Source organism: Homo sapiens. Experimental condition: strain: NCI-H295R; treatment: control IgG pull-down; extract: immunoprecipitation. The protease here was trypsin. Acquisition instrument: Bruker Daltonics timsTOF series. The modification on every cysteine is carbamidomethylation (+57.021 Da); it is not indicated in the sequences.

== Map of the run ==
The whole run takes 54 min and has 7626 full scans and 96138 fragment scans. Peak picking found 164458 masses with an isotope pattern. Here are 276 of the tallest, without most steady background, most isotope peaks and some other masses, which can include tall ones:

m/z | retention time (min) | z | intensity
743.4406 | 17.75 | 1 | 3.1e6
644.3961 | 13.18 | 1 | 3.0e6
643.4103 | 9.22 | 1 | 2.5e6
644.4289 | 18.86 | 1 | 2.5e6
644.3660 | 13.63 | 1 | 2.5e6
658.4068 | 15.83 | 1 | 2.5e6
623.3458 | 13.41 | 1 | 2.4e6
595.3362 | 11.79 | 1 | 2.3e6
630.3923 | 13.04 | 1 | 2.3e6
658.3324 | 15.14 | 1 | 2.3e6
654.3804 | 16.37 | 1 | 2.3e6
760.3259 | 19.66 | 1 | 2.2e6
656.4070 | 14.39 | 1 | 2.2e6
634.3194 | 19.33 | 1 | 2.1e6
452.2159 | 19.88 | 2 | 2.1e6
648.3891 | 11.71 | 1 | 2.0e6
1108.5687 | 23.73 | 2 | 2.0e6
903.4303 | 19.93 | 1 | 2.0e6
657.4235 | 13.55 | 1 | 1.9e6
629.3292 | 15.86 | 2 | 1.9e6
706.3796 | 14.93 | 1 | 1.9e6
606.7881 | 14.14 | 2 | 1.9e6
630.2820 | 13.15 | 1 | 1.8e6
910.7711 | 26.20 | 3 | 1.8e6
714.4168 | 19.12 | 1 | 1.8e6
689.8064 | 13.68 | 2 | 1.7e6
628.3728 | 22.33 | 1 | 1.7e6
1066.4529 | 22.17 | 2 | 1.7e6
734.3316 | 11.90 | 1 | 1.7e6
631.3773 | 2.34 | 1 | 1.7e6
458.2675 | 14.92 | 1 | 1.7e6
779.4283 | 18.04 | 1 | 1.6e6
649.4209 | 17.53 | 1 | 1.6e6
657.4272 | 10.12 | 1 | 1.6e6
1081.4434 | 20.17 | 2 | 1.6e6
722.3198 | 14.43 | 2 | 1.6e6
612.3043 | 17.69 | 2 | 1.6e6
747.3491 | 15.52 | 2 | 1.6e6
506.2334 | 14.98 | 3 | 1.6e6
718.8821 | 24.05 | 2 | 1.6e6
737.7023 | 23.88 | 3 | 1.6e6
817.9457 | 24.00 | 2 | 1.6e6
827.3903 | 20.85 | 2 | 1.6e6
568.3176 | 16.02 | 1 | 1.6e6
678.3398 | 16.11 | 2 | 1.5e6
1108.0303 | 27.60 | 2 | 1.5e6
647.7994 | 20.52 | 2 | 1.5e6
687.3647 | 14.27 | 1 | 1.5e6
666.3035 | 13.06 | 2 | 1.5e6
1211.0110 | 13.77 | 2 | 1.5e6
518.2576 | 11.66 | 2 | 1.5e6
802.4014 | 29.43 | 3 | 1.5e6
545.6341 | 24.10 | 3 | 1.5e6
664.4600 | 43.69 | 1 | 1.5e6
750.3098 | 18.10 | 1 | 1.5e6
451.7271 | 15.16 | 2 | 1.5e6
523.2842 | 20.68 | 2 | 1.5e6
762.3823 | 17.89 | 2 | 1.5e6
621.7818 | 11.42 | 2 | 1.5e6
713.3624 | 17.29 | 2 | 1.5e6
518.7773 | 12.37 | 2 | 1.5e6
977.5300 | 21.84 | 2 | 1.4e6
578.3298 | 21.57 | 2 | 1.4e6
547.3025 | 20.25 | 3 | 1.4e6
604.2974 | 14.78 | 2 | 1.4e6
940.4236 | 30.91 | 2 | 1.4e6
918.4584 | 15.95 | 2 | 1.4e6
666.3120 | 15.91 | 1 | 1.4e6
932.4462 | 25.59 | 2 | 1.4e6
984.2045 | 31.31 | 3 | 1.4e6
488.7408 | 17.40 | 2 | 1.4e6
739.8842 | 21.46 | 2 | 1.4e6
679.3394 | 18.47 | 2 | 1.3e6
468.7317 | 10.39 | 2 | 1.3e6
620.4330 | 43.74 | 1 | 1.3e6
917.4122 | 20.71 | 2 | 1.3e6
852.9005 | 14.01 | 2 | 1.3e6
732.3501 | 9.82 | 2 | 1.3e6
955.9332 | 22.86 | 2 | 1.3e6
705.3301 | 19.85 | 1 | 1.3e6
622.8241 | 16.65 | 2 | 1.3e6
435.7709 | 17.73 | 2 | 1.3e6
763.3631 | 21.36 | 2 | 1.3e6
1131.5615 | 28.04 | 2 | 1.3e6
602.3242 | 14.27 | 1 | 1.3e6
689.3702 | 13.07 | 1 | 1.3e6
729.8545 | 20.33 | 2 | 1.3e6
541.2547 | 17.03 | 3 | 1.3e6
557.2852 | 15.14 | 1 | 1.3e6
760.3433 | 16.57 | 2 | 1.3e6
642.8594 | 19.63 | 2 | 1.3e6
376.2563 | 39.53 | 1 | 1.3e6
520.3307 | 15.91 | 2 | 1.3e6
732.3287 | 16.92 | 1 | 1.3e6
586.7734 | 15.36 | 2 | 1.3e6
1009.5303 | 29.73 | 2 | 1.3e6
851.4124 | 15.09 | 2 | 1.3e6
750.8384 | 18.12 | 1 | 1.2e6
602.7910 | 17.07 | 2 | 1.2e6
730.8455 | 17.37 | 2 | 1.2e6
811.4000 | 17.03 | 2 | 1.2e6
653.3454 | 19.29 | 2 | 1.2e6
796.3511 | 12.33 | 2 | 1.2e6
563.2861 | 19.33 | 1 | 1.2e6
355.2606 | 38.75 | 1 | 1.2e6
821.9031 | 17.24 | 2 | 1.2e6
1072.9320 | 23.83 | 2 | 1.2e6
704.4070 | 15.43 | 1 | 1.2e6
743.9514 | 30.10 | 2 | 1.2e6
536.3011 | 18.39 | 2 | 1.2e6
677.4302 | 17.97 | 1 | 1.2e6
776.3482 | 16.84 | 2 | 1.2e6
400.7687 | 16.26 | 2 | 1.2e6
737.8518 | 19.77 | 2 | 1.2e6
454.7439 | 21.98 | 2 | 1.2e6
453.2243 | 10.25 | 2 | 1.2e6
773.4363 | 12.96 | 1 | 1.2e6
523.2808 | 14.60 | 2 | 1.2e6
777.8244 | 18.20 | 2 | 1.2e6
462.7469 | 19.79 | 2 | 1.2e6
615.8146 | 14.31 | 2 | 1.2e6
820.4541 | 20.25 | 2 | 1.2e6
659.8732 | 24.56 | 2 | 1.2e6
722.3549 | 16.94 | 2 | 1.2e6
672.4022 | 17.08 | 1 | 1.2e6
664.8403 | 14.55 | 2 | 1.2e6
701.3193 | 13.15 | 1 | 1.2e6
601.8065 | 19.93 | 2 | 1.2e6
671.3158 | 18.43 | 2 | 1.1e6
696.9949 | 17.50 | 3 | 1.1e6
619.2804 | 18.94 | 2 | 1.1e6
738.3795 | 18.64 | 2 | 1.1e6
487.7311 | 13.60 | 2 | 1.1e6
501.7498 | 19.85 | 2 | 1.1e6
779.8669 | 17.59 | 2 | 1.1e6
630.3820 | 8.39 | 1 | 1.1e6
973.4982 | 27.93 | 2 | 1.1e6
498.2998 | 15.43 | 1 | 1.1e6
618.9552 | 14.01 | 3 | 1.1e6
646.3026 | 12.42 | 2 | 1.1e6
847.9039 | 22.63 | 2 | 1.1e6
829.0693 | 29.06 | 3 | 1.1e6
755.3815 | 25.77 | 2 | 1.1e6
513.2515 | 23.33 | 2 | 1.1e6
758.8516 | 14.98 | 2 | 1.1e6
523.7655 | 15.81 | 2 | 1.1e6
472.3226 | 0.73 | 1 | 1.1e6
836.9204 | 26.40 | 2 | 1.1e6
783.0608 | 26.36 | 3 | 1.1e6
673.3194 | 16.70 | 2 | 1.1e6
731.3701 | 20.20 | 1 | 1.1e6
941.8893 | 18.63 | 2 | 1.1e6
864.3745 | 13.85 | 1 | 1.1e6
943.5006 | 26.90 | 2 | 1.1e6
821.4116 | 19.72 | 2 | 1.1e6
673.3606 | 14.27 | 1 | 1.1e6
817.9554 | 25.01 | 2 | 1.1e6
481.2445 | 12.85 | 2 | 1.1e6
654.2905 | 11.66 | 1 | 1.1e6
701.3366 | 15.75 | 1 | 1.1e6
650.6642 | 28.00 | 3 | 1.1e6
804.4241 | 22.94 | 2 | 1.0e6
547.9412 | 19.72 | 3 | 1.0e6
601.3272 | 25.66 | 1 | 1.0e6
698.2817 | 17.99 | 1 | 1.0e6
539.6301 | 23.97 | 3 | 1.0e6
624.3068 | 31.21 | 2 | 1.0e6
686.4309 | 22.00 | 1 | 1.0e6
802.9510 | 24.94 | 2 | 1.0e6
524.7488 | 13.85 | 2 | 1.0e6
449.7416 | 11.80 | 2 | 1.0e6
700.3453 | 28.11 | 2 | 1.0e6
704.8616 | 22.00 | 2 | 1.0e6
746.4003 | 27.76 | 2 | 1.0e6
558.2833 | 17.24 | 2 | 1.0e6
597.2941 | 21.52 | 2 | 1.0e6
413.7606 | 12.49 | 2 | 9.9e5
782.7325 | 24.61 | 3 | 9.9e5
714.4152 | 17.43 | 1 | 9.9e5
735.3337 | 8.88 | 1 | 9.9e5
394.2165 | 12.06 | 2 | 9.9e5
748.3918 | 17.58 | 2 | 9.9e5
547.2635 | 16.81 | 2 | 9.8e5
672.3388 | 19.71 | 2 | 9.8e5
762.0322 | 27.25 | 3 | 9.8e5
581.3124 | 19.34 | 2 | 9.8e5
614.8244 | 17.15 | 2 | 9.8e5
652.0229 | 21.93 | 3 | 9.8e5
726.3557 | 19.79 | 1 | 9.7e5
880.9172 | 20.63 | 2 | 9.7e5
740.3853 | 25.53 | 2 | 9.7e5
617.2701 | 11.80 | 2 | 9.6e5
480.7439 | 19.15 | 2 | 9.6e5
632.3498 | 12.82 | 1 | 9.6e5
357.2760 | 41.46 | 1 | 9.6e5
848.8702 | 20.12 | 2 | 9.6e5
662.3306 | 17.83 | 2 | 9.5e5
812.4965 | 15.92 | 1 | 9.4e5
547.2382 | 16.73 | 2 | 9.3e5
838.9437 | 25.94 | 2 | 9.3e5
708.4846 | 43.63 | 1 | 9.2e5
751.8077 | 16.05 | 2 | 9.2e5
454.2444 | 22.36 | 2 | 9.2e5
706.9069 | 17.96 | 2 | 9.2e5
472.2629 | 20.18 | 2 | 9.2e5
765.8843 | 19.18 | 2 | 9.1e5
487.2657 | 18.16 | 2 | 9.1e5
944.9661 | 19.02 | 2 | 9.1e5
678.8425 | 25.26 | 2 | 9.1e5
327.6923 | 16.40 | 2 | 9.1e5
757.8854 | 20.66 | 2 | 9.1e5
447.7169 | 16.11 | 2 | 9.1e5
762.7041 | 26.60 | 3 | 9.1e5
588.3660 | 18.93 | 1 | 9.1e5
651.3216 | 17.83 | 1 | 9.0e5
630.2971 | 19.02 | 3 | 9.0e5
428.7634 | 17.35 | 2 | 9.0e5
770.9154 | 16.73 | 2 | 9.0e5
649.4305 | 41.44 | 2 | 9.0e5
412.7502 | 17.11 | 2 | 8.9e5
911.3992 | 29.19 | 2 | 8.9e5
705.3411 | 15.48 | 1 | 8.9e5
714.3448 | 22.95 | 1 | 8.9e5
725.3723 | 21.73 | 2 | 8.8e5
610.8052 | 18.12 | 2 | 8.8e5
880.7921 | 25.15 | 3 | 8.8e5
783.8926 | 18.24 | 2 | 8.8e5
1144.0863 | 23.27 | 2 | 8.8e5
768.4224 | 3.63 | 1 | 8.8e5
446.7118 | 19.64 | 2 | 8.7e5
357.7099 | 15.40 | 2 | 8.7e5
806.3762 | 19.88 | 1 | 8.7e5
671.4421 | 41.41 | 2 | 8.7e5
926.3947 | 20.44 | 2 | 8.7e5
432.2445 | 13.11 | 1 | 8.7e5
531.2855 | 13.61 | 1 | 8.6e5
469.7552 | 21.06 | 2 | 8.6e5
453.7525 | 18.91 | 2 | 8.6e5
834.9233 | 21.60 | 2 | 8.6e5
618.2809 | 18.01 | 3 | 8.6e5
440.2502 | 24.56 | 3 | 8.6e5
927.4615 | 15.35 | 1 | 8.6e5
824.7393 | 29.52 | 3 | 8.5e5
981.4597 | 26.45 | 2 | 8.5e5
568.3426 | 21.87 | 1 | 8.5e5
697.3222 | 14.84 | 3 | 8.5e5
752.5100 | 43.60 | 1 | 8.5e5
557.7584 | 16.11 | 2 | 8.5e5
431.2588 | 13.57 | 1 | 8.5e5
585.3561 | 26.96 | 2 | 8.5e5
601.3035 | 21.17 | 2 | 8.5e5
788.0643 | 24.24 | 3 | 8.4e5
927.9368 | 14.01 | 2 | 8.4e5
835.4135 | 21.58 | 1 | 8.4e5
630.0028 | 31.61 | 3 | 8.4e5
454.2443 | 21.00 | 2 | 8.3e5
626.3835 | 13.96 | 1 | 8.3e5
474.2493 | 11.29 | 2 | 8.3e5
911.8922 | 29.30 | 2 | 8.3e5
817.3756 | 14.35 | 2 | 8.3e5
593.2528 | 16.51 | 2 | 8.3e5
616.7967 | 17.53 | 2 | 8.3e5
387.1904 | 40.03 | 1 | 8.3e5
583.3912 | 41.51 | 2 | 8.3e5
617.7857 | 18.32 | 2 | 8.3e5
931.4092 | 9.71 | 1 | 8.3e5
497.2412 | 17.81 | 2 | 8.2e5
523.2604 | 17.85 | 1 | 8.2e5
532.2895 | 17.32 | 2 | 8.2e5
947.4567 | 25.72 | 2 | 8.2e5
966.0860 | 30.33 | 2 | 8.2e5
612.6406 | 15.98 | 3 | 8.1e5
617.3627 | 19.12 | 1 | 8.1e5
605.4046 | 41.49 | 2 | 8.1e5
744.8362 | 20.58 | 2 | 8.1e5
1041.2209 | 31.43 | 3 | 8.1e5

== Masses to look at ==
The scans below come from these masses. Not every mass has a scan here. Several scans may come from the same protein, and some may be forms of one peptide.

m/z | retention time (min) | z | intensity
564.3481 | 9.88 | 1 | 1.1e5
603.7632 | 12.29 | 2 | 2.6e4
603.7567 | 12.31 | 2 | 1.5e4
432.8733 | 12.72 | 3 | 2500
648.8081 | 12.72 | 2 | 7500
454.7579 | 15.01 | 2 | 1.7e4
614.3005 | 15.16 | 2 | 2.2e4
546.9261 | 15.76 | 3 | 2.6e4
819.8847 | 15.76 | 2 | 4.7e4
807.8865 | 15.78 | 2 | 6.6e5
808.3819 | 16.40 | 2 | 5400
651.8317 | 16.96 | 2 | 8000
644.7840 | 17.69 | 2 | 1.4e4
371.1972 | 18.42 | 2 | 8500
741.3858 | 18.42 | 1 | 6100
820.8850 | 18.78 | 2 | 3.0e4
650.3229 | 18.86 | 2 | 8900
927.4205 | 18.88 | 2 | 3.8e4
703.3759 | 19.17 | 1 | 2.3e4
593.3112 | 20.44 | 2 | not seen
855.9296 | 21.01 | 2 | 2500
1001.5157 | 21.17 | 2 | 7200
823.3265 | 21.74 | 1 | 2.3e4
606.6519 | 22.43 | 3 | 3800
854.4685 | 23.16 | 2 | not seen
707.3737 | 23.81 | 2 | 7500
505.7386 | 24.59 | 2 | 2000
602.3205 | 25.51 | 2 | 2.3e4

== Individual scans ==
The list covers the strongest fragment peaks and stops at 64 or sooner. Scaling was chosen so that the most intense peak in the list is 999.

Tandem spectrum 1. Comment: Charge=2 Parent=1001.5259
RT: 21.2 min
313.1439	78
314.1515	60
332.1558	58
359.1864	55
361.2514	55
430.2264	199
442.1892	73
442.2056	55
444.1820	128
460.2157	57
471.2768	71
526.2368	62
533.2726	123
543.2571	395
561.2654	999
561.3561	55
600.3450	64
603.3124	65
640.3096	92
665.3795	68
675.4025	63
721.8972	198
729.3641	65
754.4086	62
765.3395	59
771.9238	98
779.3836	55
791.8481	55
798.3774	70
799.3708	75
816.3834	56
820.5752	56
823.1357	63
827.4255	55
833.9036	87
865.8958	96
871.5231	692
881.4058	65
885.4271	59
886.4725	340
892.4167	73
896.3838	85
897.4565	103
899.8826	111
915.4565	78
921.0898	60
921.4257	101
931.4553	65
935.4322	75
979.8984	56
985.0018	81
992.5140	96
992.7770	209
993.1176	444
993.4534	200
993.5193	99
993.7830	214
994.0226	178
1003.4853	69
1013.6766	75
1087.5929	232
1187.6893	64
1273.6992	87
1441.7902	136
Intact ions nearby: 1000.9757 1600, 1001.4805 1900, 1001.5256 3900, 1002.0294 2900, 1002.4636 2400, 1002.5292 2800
What it could be:
1. VMTQTPASVSEPVGGTVTIK (prob. 99%)
Ion assignments: b(5) 561.2654 | y(9) 871.5231 | b(5)-H2O 543.2571 | y(18)^2 886.4725 | y(11) 1087.5929 | y(15) 1441.7902 | a(5) 533.2726 | b(9)-H2O 897.4565 | y(16)^2 771.9238 | precursor-H2O^2 992.5140 | b(6)-H2O 640.3096 | y(13) 1273.6992 | b(9) 915.4565 | b(8)-NH3 799.3708 | b(8)-H2O 798.3774 | b(7) 729.3641 | y(7) 675.4025 | b(3)-H2O 314.1515 | b(4) 460.2157 | b(8) 816.3834 | b(4)-H2O 442.2056 | y(5) 561.3561 | y(3) 361.2514 | y(17)-NH3^2 827.4255

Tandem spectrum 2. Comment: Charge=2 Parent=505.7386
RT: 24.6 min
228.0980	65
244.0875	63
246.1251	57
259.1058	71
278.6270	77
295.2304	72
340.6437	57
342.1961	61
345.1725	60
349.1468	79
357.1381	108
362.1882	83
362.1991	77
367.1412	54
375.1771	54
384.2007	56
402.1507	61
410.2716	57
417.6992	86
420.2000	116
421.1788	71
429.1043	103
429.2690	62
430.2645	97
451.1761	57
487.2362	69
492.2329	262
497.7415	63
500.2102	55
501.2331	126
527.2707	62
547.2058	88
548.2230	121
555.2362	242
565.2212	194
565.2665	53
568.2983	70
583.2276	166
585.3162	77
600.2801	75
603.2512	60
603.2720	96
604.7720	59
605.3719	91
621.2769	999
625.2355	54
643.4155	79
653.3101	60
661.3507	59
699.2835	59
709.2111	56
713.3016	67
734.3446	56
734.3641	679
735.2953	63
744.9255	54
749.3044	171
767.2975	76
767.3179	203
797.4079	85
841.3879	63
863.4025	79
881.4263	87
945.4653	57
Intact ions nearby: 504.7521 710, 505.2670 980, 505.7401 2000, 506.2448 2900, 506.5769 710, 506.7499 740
What it could be:
1. EFIEMWR (prob. 80%)
Ion assignments: y(4) 621.2769 | y(5) 734.3641 | y(3) 492.2329 | b(4)-H2O 501.2331 | y(4)-H2O 603.2720 | y(6) 881.4263 | b(2)-H2O 259.1058

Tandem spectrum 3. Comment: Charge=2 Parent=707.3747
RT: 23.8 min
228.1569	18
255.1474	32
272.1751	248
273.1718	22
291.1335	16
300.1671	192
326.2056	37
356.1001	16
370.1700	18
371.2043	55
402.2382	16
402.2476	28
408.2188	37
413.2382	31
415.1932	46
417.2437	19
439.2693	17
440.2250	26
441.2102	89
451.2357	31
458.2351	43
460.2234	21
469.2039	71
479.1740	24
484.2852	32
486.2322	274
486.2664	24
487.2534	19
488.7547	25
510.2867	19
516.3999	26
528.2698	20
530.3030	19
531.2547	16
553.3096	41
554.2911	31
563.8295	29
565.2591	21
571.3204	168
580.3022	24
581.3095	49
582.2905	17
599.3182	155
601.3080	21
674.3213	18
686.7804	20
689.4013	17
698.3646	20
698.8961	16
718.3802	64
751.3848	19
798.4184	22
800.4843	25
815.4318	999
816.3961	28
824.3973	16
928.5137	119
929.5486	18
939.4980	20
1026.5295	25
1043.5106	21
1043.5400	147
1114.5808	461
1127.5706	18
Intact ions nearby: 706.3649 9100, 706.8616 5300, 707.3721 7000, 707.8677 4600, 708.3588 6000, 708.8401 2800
What it could be:
1. WIADLPSTQLNR (prob. 99%)
Ion assignments: y(7) 815.4318 | y(10) 1114.5808 | b(4) 486.2322 | a(2) 272.1751 | b(2) 300.1671 | a(5) 571.3204 | b(5) 599.3182 | y(9) 1043.5400 | y(8) 928.5137 | y(6) 718.3802 | b(3) 371.2043 | b(5)-H2O 581.3095 | a(4) 458.2351 | y(7)^2 408.2188 | IADL internal 413.2382 | y(3) 402.2476 | y(9)-NH3 1026.5295 | precursor-H2O^2 698.3646 | y(4) 530.3030

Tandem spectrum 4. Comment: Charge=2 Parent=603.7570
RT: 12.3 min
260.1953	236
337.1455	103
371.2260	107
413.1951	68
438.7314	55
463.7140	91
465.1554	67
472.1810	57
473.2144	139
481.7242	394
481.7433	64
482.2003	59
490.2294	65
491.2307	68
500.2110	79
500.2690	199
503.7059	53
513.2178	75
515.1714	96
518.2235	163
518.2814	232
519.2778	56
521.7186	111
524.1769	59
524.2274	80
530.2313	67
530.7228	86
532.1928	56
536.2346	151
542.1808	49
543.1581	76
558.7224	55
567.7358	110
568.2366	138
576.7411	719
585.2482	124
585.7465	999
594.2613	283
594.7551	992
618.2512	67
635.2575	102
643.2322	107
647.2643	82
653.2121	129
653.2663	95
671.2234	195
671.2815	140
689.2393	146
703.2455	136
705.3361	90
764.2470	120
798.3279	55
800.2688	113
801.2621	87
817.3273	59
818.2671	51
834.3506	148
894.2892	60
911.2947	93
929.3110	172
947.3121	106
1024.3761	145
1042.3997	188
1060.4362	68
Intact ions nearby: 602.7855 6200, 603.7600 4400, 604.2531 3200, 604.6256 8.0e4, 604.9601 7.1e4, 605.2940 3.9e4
What it could be:
1. EDKYEEEIK + an aluminium ion in place of three protons (+23.958 Da) (site open) (prob. 90%)
Ion assignments: precursor-H2O^2 594.7551 | y(7)^2 481.7242 | y(2) 260.1953 | y(4) 518.2814 | y(4)-H2O 500.2690 | b(5)-H2O 671.2234 | b(8)-H2O 1042.3997 | b(7)-H2O 929.3110 | b(4)-H2O 518.2235 | b(4) 536.2346 | y(6) 834.3506 | b(5) 689.2393 | y(5) 671.2815 | y(7)-NH3^2 473.2144 | b(6)-H2O 800.2688 | y(3)-H2O 371.2260 | b(7) 947.3121 | y(5)-H2O 653.2663 | b(6)-NH3 801.2621 | y(8)-NH3^2 530.7228 | y(8)-NH3 1060.4362 | y(8)-H2O^2 530.2313 | b(7)-H2O^2 465.1554 | y(6)-NH3 817.3273 | b(6) 818.2671

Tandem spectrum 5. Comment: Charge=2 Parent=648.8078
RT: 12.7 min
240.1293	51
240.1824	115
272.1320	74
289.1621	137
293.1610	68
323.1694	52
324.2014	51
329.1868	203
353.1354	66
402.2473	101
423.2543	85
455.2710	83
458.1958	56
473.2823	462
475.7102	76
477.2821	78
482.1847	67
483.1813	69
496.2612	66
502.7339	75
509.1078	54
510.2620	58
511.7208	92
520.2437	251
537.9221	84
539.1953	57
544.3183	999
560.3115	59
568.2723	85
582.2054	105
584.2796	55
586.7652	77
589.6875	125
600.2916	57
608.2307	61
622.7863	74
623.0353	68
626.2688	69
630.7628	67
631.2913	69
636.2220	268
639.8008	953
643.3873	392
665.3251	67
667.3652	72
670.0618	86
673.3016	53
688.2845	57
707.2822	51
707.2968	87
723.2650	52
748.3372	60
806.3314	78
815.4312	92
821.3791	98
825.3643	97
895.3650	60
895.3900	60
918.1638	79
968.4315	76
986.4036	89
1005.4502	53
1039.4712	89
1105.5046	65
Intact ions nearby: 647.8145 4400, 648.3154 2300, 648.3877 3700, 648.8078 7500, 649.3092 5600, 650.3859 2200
What it could be:
1. EKAEGDVAALNR and an aluminium ion in place of three protons (+23.958 Da), position not fixed by the fragments (prob. 90%)
Ion assignments: y(5) 544.3183 | precursor-H2O^2 639.8008 | y(4) 473.2823 | y(6) 643.3873 | b(6)-H2O 636.2220 | y(10)^2 520.2437 | b(3) 329.1868 | y(2) 289.1621 | y(3) 402.2473 | y(10)-NH3^2 511.7208 | y(8) 815.4312 | y(10) 1039.4712 | y(4)-H2O 455.2710 | b(8)-H2O 806.3314 | y(9)-H2O^2 475.7102 | y(9) 968.4315 | y(2)-NH3 272.1320 | b(4) 482.1847 | b(9) 895.3650 | b(5) 539.1953 | y(11)^2 584.2796

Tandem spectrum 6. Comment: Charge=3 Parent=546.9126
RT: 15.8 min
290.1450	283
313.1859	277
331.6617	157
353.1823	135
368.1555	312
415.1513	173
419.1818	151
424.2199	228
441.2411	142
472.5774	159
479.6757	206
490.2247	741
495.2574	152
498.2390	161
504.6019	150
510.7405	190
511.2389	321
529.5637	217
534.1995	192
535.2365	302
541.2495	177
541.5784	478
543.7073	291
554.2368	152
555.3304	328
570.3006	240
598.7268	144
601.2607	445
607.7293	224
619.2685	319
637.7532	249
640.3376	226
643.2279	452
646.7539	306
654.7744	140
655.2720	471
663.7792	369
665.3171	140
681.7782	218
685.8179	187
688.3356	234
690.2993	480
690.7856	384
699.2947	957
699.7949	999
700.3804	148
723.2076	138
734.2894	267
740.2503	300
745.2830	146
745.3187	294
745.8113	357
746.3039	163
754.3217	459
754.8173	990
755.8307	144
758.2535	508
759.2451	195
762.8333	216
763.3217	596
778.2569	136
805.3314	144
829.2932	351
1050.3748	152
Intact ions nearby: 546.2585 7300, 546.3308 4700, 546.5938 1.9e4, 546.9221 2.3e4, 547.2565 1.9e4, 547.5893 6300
What it could be:
1. IQALQQQADEAEDR plus an aluminium ion in place of three protons (+23.958 Da), site not determined (prob. 90%)
Ion assignments: y(12)^2 M+1 699.7949 | y(13)-NH3^2 754.8173 | y(12)^2 699.2947 | y(4) 490.2247 | y(13)^2 763.3217 | y(6) 758.2535 | y(12)-H2O^2 690.2993 | y(11)-NH3^2 655.2720 | y(13)-H2O^2 754.3217 | y(5)-H2O 601.2607 | y(12)-NH3^2 690.7856 | y(11)^2 663.7792 | y(7) 829.2932 | y(5) 619.2685 | y(6)-H2O 740.2503 | y(2) 290.1450 | b(3) 313.1859 | y(9)-H2O^2 534.1995 | y(7)^2 415.1513 | y(3) 419.1818 | y(10)-NH3^2 598.7268 | y(11)-H2O^2 654.7744

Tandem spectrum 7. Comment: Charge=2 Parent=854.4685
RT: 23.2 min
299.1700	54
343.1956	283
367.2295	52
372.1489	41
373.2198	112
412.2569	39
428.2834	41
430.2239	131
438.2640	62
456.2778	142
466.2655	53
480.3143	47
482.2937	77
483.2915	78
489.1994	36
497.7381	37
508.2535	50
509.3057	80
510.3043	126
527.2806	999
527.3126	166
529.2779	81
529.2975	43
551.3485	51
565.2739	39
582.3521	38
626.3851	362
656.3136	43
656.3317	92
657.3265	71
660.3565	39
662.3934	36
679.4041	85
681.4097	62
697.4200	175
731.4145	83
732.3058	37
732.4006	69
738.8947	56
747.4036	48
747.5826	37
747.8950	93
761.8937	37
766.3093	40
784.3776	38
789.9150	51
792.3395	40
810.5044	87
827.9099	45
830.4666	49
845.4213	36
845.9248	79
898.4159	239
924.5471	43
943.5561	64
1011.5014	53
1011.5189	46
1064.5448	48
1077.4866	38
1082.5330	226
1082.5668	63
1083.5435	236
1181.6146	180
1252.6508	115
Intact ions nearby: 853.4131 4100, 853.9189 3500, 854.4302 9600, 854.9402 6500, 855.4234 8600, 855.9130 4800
What it could be:
1. TLQLAVAINQEPPDAK (prob. 99%)
Ion assignments: y(5) 527.2806 | b(6) 626.3851 | b(3) 343.1956 | y(8) 898.4159 | y(10) M+1 1083.5435 | y(10) 1082.5330 | y(11) 1181.6146 | b(7) 697.4200 | b(5) 527.3126 | b(4) 456.2778 | y(4) 430.2239 | y(12) 1252.6508 | y(6) 656.3317 | b(8) 810.5044 | b(7)-H2O 679.4041 | b(5)-H2O 509.3057 | b(4)-H2O 438.2640 | y(14)-NH3^2 738.8947 | AIN internal 299.1700 | y(10)-H2O 1064.5448 | y(14)^2 747.4036 | y(9) 1011.5189 | b(9) 924.5471 | NQE internal 372.1489 | a(4) 428.2834 | QLAV internal 412.2569 | y(7) 784.3776 | y(9)-NH3^2 497.7381

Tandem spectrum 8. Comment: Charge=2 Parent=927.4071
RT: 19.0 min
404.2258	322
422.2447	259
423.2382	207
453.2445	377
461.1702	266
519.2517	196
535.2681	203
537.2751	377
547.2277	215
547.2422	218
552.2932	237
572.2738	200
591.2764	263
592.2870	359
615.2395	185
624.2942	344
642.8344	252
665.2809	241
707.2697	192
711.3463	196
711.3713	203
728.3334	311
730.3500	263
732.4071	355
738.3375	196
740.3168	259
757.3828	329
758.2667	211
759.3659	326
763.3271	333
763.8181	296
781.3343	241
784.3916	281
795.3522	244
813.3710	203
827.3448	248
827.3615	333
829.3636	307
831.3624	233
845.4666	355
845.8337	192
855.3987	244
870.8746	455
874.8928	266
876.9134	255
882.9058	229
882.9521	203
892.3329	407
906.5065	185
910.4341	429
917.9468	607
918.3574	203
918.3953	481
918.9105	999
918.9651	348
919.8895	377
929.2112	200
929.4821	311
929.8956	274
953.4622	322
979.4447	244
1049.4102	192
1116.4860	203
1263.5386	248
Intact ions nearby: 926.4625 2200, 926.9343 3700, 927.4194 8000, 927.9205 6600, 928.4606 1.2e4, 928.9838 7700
What it could be:
1. ISENFHCDLNSDQFK (prob. 99%)
Ion assignments: precursor-NH3^2 918.9105 | precursor-H2O^2 918.3953 | y(14)^2 870.8746 | y(4) 537.2751 | y(5) 624.2942 | y(3)-H2O 404.2258 | b(6) 728.3334 | b(5) 591.2764 | y(3) 422.2447 | y(13)^2 827.3448 | y(10) 1263.5386 | b(9) 1116.4860 | y(4)-H2O 519.2517 | y(6) 738.3375 | b(14)-NH3^2 845.8337

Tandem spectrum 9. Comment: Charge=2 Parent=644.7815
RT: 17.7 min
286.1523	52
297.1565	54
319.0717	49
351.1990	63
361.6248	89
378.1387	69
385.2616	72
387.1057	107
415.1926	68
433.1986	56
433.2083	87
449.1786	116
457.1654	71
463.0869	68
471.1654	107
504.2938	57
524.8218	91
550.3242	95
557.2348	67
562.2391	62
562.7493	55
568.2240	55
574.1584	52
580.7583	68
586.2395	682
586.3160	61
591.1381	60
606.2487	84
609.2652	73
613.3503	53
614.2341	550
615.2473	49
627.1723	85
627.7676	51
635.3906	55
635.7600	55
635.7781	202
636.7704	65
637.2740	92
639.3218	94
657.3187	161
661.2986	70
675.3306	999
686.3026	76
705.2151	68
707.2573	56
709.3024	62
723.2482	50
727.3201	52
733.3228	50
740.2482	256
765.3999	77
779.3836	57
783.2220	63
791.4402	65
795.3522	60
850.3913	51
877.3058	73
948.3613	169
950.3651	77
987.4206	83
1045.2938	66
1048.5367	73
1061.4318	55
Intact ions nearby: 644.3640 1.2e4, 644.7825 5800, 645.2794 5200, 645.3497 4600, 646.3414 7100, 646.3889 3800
What it could be:
1. GKAPEEDEEER (prob. 60%)
Ion assignments: precursor-H2O^2 635.7781 | y(3) 433.2083 | y(3)-H2O 415.1926 | y(4) 562.2391 | b(7)-H2O 709.3024 | y(2)-H2O 286.1523 | b(7) 727.3201

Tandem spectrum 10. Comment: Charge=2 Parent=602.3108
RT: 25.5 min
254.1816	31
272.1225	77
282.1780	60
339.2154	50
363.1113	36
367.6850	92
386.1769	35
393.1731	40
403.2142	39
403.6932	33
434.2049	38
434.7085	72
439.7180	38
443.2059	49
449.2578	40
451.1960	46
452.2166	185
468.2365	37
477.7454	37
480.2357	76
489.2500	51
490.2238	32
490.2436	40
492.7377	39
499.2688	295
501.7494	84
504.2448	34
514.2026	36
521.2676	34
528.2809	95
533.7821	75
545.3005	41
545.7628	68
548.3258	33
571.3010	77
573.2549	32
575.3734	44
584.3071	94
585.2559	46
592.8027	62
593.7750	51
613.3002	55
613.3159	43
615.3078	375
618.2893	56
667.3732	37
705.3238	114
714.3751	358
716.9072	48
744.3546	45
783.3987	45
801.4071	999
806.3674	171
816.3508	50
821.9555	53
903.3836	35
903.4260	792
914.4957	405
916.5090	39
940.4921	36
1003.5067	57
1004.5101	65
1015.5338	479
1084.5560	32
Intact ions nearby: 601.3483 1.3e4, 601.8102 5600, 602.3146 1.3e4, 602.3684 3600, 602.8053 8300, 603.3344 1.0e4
What it could be:
1. TSTLSVSSFFK (prob. 99%)
Ion assignments: y(7) 801.4071 | y(9) 1015.5338 | y(8) 914.4957 | y(5) 615.3078 | y(6) 714.3751 | y(9)-H2O^2 499.2688 | y(4) 528.2809 | b(3)-H2O 272.1225 | b(6)-H2O 571.3010 | y(7)-H2O 783.3987 | b(5) 490.2436 | b(4) 403.2142 | y(10)-H2O 1084.5560
Likely interfering peptide: LSVPTSEWQR [z=2] - y(3) 489.2500 | y(4) 618.2893 | y(5) 705.3238 | y(6) 806.3674 | y(7) 903.4260

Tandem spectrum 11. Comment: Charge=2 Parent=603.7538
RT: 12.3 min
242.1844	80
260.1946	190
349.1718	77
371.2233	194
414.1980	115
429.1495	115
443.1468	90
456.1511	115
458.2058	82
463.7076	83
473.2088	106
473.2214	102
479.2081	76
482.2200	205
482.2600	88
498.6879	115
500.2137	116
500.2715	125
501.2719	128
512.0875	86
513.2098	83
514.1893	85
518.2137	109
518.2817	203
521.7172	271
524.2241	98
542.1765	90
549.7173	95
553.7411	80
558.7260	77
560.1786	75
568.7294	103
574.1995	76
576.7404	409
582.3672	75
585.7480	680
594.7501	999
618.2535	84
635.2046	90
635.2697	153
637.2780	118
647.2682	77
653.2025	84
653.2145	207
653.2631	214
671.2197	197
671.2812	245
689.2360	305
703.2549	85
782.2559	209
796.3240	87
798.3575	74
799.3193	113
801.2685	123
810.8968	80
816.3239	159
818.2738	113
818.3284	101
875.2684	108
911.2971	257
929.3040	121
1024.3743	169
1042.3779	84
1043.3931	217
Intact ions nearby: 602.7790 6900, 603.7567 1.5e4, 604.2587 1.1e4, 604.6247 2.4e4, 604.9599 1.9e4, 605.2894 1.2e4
The same precursor as scan 4 and at about the same time. Recurring here: that scan's b(5), b(6), y(2), y(4) and y(5).
What it could be:
1. EDKYEEEIK with an aluminium ion in place of three protons (+23.958 Da) (unlocalised) (prob. 90%)
Ion assignments: precursor-H2O^2 594.7501 | b(5) 689.2360 | y(5) 671.2812 | b(8)-NH3 1043.3931 | y(5)-H2O 653.2631 | y(4) 518.2817 | b(5)-H2O 671.2197 | y(3)-H2O 371.2233 | y(2) 260.1946 | y(6)-H2O 816.3239 | y(4)-H2O 500.2715 | b(7)-H2O 929.3040 | b(6) 818.2738 | y(7)-NH3^2 473.2088 | b(8)-H2O 1042.3779 | y(2)-H2O 242.1844

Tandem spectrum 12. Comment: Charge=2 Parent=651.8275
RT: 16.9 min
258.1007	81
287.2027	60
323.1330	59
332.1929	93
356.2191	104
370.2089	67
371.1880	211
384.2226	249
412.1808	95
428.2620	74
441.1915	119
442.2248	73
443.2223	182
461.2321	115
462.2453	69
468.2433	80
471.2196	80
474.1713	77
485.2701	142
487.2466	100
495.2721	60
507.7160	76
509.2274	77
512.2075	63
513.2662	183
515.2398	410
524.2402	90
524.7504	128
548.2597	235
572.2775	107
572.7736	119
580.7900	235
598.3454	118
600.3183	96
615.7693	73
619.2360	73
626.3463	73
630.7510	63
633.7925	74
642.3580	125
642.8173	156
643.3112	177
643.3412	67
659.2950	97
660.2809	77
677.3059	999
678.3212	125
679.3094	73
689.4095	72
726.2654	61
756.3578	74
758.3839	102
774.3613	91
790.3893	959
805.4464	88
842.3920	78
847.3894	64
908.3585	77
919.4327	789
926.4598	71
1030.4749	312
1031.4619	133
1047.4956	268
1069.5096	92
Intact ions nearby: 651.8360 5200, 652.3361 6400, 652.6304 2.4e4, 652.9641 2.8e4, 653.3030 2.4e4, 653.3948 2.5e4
What it could be:
1. AALQELESEQGK (prob. 99%)
Ion assignments: y(6) 677.3059 | y(7) 790.3893 | y(8) 919.4327 | y(9)-H2O^2 515.2398 | y(9) 1047.4956 | b(4) 384.2226 | y(5) 548.2597 | y(10)^2 580.7900 | LQE internal 371.1880 | b(5) 513.2662 | y(4)-H2O 443.2223 | precursor-NH3^2 643.3112 | precursor-H2O^2 642.8173 | a(5) 485.2701 | y(4) 461.2321 | y(10)-NH3^2 572.2775 | y(6)-H2O 659.2950 | y(3) 332.1929 | y(6)-NH3 660.2809 | ALQE internal 442.2248 | b(6) 626.3463

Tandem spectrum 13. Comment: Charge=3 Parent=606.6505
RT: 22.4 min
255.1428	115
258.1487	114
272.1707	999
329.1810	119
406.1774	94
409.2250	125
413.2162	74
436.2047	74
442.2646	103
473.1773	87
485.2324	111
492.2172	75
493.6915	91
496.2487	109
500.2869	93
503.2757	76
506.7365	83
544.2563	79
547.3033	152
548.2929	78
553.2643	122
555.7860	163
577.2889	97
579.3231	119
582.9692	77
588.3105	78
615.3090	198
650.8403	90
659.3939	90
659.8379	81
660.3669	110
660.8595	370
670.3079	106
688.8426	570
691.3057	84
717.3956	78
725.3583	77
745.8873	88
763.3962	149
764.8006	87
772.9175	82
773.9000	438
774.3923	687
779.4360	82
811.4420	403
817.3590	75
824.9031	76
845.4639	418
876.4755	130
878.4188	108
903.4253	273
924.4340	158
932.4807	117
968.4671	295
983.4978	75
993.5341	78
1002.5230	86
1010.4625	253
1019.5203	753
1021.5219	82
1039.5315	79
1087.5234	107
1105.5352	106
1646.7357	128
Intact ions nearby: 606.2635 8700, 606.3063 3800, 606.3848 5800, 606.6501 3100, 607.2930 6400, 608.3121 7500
What it could be:
1. AVSAIHSLLSSHDLDPR (prob. 99%)
Ion assignments: y(2) 272.1707 | y(12)^2 688.8426 | b(15)^2 773.9000 | y(5) 615.3090 | b(4) 329.1810 | b(6) 579.3231 | y(2)-NH3 255.1428 | b(3) 258.1487 | b(5) 442.2646 | y(4) 500.2869 | b(13)-H2O^2 650.8403 | b(8) 779.4360 | b(13)^2 659.8379 | y(9) 1039.5315

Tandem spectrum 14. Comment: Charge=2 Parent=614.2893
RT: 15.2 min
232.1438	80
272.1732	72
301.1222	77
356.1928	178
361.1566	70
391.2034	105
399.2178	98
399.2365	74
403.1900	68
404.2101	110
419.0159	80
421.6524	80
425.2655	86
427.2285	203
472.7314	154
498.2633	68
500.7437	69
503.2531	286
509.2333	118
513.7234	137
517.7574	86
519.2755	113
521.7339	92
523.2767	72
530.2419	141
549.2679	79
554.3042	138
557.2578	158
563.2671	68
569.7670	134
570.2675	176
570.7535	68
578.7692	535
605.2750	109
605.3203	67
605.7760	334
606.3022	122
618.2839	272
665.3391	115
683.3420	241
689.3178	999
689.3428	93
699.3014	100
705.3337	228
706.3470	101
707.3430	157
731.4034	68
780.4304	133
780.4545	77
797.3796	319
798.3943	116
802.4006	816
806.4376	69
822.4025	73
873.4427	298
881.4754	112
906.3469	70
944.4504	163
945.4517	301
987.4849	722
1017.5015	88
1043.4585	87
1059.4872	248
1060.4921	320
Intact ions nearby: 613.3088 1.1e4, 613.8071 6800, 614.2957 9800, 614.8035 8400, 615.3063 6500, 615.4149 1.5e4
What it could be:
1. APDFNEEHLR (prob. 99%)
Ion assignments: y(9)^2 578.7692 | precursor-NH3^2 605.7760 | y(8) M+1 1060.4921 | y(6) 797.3796 | y(8) 1059.4872 | y(5) 683.3420 | y(9)-H2O^2 M+1 570.2675 | y(7) 944.4504 | y(7)^2 472.7314 | y(8)^2 530.2419 | y(4) 554.3042 | y(9)-H2O^2 569.7670 | EEHL internal 509.2333 | y(5)-H2O 665.3391 | precursor-H2O^2 605.2750 | y(8)-NH3^2 521.7339 | y(3) 425.2655

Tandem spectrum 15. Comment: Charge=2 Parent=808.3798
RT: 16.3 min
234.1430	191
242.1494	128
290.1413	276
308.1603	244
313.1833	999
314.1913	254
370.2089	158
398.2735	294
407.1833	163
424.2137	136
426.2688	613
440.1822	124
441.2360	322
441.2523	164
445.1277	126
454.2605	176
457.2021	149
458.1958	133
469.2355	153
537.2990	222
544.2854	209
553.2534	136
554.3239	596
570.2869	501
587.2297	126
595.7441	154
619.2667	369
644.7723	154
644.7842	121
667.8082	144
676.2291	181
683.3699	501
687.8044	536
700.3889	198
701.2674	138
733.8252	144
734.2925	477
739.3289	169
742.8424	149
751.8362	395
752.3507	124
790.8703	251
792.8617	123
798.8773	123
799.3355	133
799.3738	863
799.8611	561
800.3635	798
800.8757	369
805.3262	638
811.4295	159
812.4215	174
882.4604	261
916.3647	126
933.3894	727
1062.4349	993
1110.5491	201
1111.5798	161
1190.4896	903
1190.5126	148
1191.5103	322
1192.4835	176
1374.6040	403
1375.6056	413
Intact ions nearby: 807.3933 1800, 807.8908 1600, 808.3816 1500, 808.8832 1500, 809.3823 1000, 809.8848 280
Compared with scan 6, the neutral mass is about 22.97 Da lighter. Recurring here: scan 6's b(3), y(2) and y(5). Shifted by that mass, divided by the ion's charge: that scan's y(12)^2 to 687.8044, y(13)^2 to 751.8362.
What it could be:
1. IQALQQ[Deamidated]QADEAEDR (prob. 99%)
Ion assignments: b(3) 313.1833 | y(9) 1062.4349 | y(10) 1190.4896 | precursor-H2O^2 799.3738 | precursor-NH3^2 M+1 800.3635 | y(8) 933.3894 | y(7) 805.3262 | b(4) 426.2688 | b(5) 554.3239 | precursor-NH3^2 799.8611 | y(12)^2 687.8044 | b(6) 683.3699 | y(6) 734.2925 | y(12) M+1 1375.6056 | y(12) 1374.6040 | y(13)^2 751.8362 | y(5) 619.2667 | a(4) 398.2735 | y(2) 290.1413 | b(8) 882.4604 | b(5)-NH3 537.2990 | b(7) 811.4295 | y(10)^2 595.7441 | QQ[Deamidated]QA internal 457.2021 | y(13)-H2O^2 742.8424 | y(8)-H2O^2 458.1958 | b(2) 242.1494 | y(10)-NH3^2 587.2297 | y(8)-NH3 916.3647

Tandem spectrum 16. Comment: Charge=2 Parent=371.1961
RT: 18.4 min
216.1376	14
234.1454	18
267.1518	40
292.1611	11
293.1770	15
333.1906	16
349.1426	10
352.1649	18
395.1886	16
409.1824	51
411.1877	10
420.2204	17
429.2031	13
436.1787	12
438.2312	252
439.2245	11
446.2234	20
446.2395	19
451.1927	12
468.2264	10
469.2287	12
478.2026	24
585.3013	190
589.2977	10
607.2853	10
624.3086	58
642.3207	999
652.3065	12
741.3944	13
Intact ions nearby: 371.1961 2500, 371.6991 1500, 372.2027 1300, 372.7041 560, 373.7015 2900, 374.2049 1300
What it could be:
1. VGFFGSK (prob. 95%)
Ion assignments: y(6) 642.3207 | y(4) 438.2312 | y(5) 585.3013 | y(6)-H2O 624.3086 | y(2) 234.1454 | GFF internal 352.1649 | y(4)-H2O 420.2204 | y(2)-H2O 216.1376 | precursor 741.3944

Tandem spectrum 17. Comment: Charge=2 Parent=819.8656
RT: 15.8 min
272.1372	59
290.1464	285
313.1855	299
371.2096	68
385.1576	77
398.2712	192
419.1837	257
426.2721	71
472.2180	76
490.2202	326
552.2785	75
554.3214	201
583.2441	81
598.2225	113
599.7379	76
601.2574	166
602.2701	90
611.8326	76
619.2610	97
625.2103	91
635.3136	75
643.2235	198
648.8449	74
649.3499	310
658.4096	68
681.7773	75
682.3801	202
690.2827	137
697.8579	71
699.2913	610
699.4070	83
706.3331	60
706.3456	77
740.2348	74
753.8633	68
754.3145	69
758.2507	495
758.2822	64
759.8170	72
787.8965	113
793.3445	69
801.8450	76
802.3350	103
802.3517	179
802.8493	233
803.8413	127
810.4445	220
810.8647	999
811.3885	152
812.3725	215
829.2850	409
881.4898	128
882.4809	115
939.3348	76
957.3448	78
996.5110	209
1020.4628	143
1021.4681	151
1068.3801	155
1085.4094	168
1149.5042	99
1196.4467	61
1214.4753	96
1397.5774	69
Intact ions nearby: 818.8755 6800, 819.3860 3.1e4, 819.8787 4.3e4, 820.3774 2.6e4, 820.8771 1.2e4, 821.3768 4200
The same neutral mass as scan 6, at another charge and at about the same time. A modification may sit on another residue here, which would move the fragments between the two sites. Recurring here: scan 6's b(3), y(2), y(3), y(4), y(6), y(7) and y(12)^2.
What it could be:
1. IQALQQQADEAEDR plus an aluminium ion in place of three protons (+23.958 Da), site not determined (prob. 90%)
Ion assignments: precursor-H2O^2 810.8647 | y(12)^2 699.2913 | y(6) 758.2507 | y(7) 829.2850 | y(4) 490.2202 | b(3) 313.1855 | y(2) 290.1464 | y(3) 419.1837 | b(7) 810.4445 | b(9) 996.5110 | b(6) 682.3801 | b(5) 554.3214 | y(5) 643.2235 | a(4) 398.2712 | y(9) 1085.4094 | y(9)-NH3 1068.3801 | y(12)-H2O^2 690.2827 | b(8) 881.4898 | y(10)-H2O^2 598.2225 | b(10) 1149.5042 | y(5)-H2O 625.2103 | y(8) 957.3448 | y(4)-H2O 472.2180 | y(8)-H2O 939.3348 | y(6)-H2O 740.2348 | b(4) 426.2721 | y(13)-H2O^2 754.3145 | y(12) 1397.5774 | y(10)-NH3 1196.4467 | y(2)-H2O 272.1372

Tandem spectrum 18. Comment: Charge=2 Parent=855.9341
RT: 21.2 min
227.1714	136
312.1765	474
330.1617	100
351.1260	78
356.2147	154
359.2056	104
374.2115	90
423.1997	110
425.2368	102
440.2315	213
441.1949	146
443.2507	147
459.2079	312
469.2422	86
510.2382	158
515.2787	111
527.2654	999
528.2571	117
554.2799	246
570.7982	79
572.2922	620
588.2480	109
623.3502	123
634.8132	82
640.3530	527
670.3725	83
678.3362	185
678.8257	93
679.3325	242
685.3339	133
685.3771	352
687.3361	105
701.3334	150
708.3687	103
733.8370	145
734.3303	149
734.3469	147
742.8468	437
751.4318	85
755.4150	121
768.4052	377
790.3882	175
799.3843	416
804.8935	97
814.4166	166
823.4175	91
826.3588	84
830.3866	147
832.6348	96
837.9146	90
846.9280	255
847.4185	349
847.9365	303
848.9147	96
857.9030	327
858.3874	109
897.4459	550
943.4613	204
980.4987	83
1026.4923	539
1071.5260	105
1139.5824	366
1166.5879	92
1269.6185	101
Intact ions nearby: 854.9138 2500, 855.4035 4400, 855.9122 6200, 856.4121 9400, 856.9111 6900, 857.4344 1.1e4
What it could be:
1. ILESELEEQLSQHR (prob. 99%)
Ion assignments: y(4) 527.2654 | b(5) 572.2922 | y(7) 897.4459 | y(8) 1026.4923 | y(5) 640.3530 | y(2) 312.1765 | y(12)^2 742.8468 | y(13)^2 799.3843 | y(6) 768.4052 | y(9) 1139.5824 | b(6) 685.3771 | precursor-NH3^2 847.4185 | LESE internal 459.2079 | precursor-H2O^2 846.9280 | b(5)-H2O 554.2799 | y(3) 440.2315 | b(8) 943.4613 | y(11)^2 678.3362 | y(13)-H2O^2 790.3882 | b(7) 814.4166 | y(4)-NH3 510.2382 | b(3) 356.2147 | b(4) 443.2507 | y(12)-NH3^2 734.3469 | y(12)-H2O^2 733.8370 | b(2) 227.1714 | b(9) 1071.5260 | b(4)-H2O 425.2368 | b(10)-H2O 1166.5879 | y(10)^2 634.8132

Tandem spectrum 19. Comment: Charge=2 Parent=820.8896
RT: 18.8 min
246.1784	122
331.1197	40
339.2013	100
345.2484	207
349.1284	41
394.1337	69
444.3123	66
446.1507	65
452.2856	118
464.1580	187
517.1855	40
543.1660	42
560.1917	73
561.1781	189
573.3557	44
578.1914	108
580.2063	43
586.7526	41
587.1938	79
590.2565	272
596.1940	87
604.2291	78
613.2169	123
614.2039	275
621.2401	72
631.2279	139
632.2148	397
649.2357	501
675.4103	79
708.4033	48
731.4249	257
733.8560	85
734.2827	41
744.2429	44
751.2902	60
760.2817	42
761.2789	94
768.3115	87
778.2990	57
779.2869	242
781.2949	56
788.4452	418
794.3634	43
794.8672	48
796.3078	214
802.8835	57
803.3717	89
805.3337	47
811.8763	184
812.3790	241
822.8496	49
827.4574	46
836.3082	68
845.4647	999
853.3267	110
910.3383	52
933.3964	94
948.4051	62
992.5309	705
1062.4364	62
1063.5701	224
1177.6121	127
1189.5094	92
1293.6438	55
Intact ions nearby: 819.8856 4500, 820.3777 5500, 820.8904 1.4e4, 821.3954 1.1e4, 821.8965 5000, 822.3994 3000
What it could be:
1. [Delta:H(2)C(2)]-IQALQQQADEAEDR (prob. 35%)
Ion assignments: precursor-NH3^2 812.3790 | b(4) 452.2856 | b(3) 339.2013 | y(8) 933.3964 | y(10) 1189.5094 | b(6) 708.4033 | y(7) 805.3337 | y(6) 734.2827 | y(10)-NH3^2 586.7526

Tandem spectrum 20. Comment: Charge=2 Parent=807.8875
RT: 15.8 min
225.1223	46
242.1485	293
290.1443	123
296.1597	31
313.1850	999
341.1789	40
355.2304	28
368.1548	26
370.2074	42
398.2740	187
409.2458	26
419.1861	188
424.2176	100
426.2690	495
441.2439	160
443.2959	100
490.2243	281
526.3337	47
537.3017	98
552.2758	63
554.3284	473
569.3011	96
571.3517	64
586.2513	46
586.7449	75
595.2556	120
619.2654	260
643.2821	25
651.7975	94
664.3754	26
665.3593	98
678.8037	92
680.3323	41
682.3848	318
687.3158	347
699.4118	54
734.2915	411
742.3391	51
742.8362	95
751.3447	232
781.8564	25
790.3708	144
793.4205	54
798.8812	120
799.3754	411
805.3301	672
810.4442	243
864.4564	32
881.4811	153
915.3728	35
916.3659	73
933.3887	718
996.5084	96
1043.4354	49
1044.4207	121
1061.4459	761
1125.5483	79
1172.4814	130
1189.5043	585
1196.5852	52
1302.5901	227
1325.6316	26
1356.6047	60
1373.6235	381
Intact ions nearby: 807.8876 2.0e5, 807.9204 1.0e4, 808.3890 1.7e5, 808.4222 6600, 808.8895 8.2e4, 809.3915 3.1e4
Against scan 15, the neutral mass is about 0.98 Da lighter. Recurring here: that scan's b(3), b(4), b(5), y(2), y(5), y(6), y(7) and y(8). Shifted by that mass: that scan's b(6) to 682.3848, b(7) to 810.4442, b(8) to 881.4811, y(9) to 1061.4459, y(10) to 1189.5043.
What it could be:
1. IQALQQQADEAEDR (prob. 99%)
Ion assignments: b(3) 313.1850 | y(9) 1061.4459 | y(8) 933.3887 | y(7) 805.3301 | y(10) 1189.5043 | b(4) 426.2690 | b(5) 554.3284 | precursor-NH3^2 799.3754 | y(6) 734.2915 | y(12) 1373.6235 | y(12)^2 687.3158 | b(6) 682.3848 | b(2) 242.1485 | y(4) 490.2243 | y(5) 619.2654 | b(7) 810.4442 | y(13)^2 751.3447 | y(11) 1302.5901 | y(3) 419.1861 | a(4) 398.2740 | QALQ internal 441.2439 | b(8) 881.4811 | y(10)-NH3 1172.4814 | y(2) 290.1443 | y(9)-NH3 1044.4207 | precursor-H2O^2 798.8812 | y(10)^2 595.2556 | b(5)-NH3 537.3017 | b(6)-NH3 665.3593 | b(9) 996.5084 | y(13)-NH3^2 742.8362 | y(11)^2 651.7975 | y(12)-NH3^2 678.8037 | b(10) 1125.5483 | y(10)-NH3^2 586.7449 | y(8)-NH3 916.3659 | y(12)-NH3 1356.6047 | b(7)-NH3 793.4205 | b(11) 1196.5852 | y(13)-H2O^2 742.3391 | y(9)-H2O 1043.4354 | a(5) 526.3337 | y(10)-H2O^2 586.2513 | b(2)-NH3 225.1223 | LQQ internal 370.2074 | y(8)-H2O 915.3728 | b(8)-NH3 864.4564 | b(3)-NH3 296.1597 | b(4)-NH3 409.2458 | b(12) 1325.6316 | b(6)-H2O 664.3754 | y(11)-NH3^2 643.2821

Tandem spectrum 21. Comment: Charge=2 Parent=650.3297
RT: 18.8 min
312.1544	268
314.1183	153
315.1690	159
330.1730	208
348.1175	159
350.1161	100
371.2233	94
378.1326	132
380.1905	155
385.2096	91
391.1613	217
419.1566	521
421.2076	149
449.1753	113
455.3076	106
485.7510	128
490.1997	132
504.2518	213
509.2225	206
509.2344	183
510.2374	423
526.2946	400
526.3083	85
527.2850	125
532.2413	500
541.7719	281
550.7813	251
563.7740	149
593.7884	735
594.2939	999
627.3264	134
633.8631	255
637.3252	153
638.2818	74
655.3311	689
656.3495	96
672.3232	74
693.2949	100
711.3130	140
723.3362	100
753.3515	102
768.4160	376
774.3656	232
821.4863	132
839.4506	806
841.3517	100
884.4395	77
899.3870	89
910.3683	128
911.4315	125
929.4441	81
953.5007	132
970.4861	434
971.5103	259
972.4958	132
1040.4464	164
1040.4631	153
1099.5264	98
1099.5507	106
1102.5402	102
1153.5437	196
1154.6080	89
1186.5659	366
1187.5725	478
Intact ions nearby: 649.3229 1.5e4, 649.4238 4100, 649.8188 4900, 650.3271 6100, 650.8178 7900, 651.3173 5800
What it could be:
1. ISEMALEHELK (prob. 99%)
Ion assignments: y(10)^2 M+1 594.2939 | y(7) 839.4506 | y(10)^2 593.7884 | y(5) 655.3311 | SEMA internal 419.1566 | b(5) 532.2413 | y(10) M+1 1187.5725 | y(8) 970.4861 | y(4) 526.2946 | y(6) 768.4160 | y(10) 1186.5659 | b(3)-H2O 312.1544 | b(7) 774.3656 | b(10) 1153.5437 | LEHE internal 509.2344 | SEM internal 348.1175 | LEH internal 380.1905 | y(5)-H2O 637.3252 | b(9) 1040.4631 | y(8)^2 485.7510 | b(8) 911.4315 | y(9) 1099.5507 | y(3)-H2O 371.2233

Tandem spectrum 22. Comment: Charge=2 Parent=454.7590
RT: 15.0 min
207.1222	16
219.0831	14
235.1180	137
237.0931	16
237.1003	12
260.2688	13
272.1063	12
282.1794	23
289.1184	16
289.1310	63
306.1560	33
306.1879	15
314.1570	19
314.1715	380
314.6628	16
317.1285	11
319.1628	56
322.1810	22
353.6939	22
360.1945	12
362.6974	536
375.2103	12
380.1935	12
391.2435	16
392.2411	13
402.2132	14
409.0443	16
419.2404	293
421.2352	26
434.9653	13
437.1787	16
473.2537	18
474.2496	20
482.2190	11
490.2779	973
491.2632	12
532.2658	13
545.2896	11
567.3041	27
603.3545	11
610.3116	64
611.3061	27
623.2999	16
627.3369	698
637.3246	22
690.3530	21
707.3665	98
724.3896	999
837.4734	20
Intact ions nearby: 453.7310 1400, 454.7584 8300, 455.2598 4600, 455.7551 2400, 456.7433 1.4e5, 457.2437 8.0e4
What it could be:
1. ALPHAIMR (prob. 99%)
Ion assignments: y(6) 724.3896 | b(5) 490.2779 | y(5) 627.3369 | y(6)^2 362.6974 | y(5)^2 314.1715 | b(4) 419.2404 | PH internal 235.1180 | y(6)-NH3 707.3665 | y(5)-NH3 610.3116 | y(2)-NH3 289.1310 | y(2) 306.1560 | b(3) 282.1794 | y(7) 837.4734 | y(4)-NH3 473.2537 | a(4) 391.2435 | PH-CO internal 207.1222 | y(3)-NH3 402.2132 | b(6) 603.3545

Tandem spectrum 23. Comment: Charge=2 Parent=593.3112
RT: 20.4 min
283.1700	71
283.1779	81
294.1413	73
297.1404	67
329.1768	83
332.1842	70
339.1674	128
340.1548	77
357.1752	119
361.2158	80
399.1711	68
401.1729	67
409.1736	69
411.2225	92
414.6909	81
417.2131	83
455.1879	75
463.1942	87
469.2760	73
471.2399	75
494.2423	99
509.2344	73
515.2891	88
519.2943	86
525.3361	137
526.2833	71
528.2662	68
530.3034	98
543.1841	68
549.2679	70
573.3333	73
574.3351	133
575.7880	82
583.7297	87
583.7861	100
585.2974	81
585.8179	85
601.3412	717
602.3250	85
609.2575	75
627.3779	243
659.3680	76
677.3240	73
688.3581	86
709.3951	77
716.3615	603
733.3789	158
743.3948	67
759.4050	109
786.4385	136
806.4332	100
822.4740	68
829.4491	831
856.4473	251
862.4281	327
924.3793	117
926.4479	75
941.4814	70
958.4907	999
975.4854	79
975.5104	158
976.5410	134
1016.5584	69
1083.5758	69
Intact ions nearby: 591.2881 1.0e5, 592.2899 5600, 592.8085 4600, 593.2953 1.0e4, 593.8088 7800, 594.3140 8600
What it could be:
1. NLEIDALNQR (prob. 99%)
Ion assignments: y(8) 958.4907 | y(7) 829.4491 | y(5) 601.3412 | y(6) 716.3615 | b(3)-H2O 339.1674 | b(3) 357.1752 | y(4) 530.3034 | a(3) 329.1768 | y(3) 417.2131 | b(5) 585.2974 | b(3)-NH3 340.1548 | y(8)-NH3^2 471.2399 | y(8)-NH3 941.4814

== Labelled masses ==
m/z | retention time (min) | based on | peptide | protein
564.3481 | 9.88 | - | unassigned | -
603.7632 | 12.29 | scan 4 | EDKYEEEIK plus an aluminium ion in place of three protons (+23.958 Da), site not determined | TPM4 (or a close relative)
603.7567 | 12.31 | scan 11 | EDKYEEEIK and an aluminium ion in place of three protons (+23.958 Da), position not fixed by the fragments | TPM4 (or a close relative)
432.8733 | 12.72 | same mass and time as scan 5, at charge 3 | EKAEGDVAALNR, carrying an aluminium ion in place of three protons (+23.958 Da) at an undetermined site | TPM4
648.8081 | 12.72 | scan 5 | EKAEGDVAALNR + an aluminium ion in place of three protons (+23.958 Da) (site open) | TPM4
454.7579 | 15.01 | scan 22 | ALPHAIMR | ACTC1 (or a close relative)
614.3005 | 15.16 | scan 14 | APDFNEEHLR | DOCK8
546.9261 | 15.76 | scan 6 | IQALQQQADEAEDR with an aluminium ion in place of three protons (+23.958 Da); the site is not settled | TPM4
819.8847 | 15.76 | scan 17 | IQALQQQADEAEDR with an aluminium ion in place of three protons (+23.958 Da) (unlocalised) | TPM4
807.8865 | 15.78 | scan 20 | IQALQQQADEAEDR | TPM4
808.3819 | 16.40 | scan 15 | IQALQQ[Deamidated]QADEAEDR | TPM4
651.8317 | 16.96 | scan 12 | AALQELESEQGK | PCNT
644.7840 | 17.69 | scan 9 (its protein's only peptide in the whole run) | GKAPEEDEEER (uncertain) | SPG7, if the peptide is right (rests on one peptide)
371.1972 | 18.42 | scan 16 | VGFFGSK | DOCK8
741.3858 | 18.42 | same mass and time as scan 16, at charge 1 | VGFFGSK | DOCK8
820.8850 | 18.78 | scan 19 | [Delta:H(2)C(2)]-IQALQQQADEAEDR (only a guess) | TPM4, if the peptide is right
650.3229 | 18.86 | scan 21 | ISEMALEHELK | DOCK8
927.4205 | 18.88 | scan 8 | ISENFHCDLNSDQFK | DOCK8
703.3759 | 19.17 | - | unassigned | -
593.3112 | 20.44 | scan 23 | NLEIDALNQR | PCNT
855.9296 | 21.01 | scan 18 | ILESELEEQLSQHR | PCNT
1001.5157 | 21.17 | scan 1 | VMTQTPASVSEPVGGTVTIK | -
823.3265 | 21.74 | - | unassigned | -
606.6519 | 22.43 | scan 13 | AVSAIHSLLSSHDLDPR | DOCK8
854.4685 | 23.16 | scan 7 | TLQLAVAINQEPPDAK | DOCK8
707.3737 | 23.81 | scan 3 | WIADLPSTQLNR | DOCK8
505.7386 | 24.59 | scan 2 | EFIEMWR (uncertain) | TRMT10C, if the peptide is right
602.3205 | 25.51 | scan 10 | TSTLSVSSFFK | DOCK8

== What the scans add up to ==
- Scans 3, 7, 8, 10, 13, 14, 16 and 21: 8 peptides of Dedicator of cytokinesis protein 8 (DOCK8, Q8NF50). These scans cover residues 299-313, 463-473, 764-774, 1185-1201, 1315-1326, 1562-1571, 1797-1803 and 1956-1971 of its 2099 residues.
- Scans 4, 5, 6, 11, 15, 17 and 20: 3 peptides of Tropomyosin alpha-4 chain (TPM4, P67936). These scans cover residues 14-27, 43-54 and 182-190 of its 248 residues. 1 of the peptides could also come from a close relative. Scan 19 may belong here too.
- Scans 12, 18 and 23: 3 peptides of Pericentrin (PCNT, O95613). These scans cover residues 1438-1451, 1874-1883 and 2650-2661 of its 3336 residues.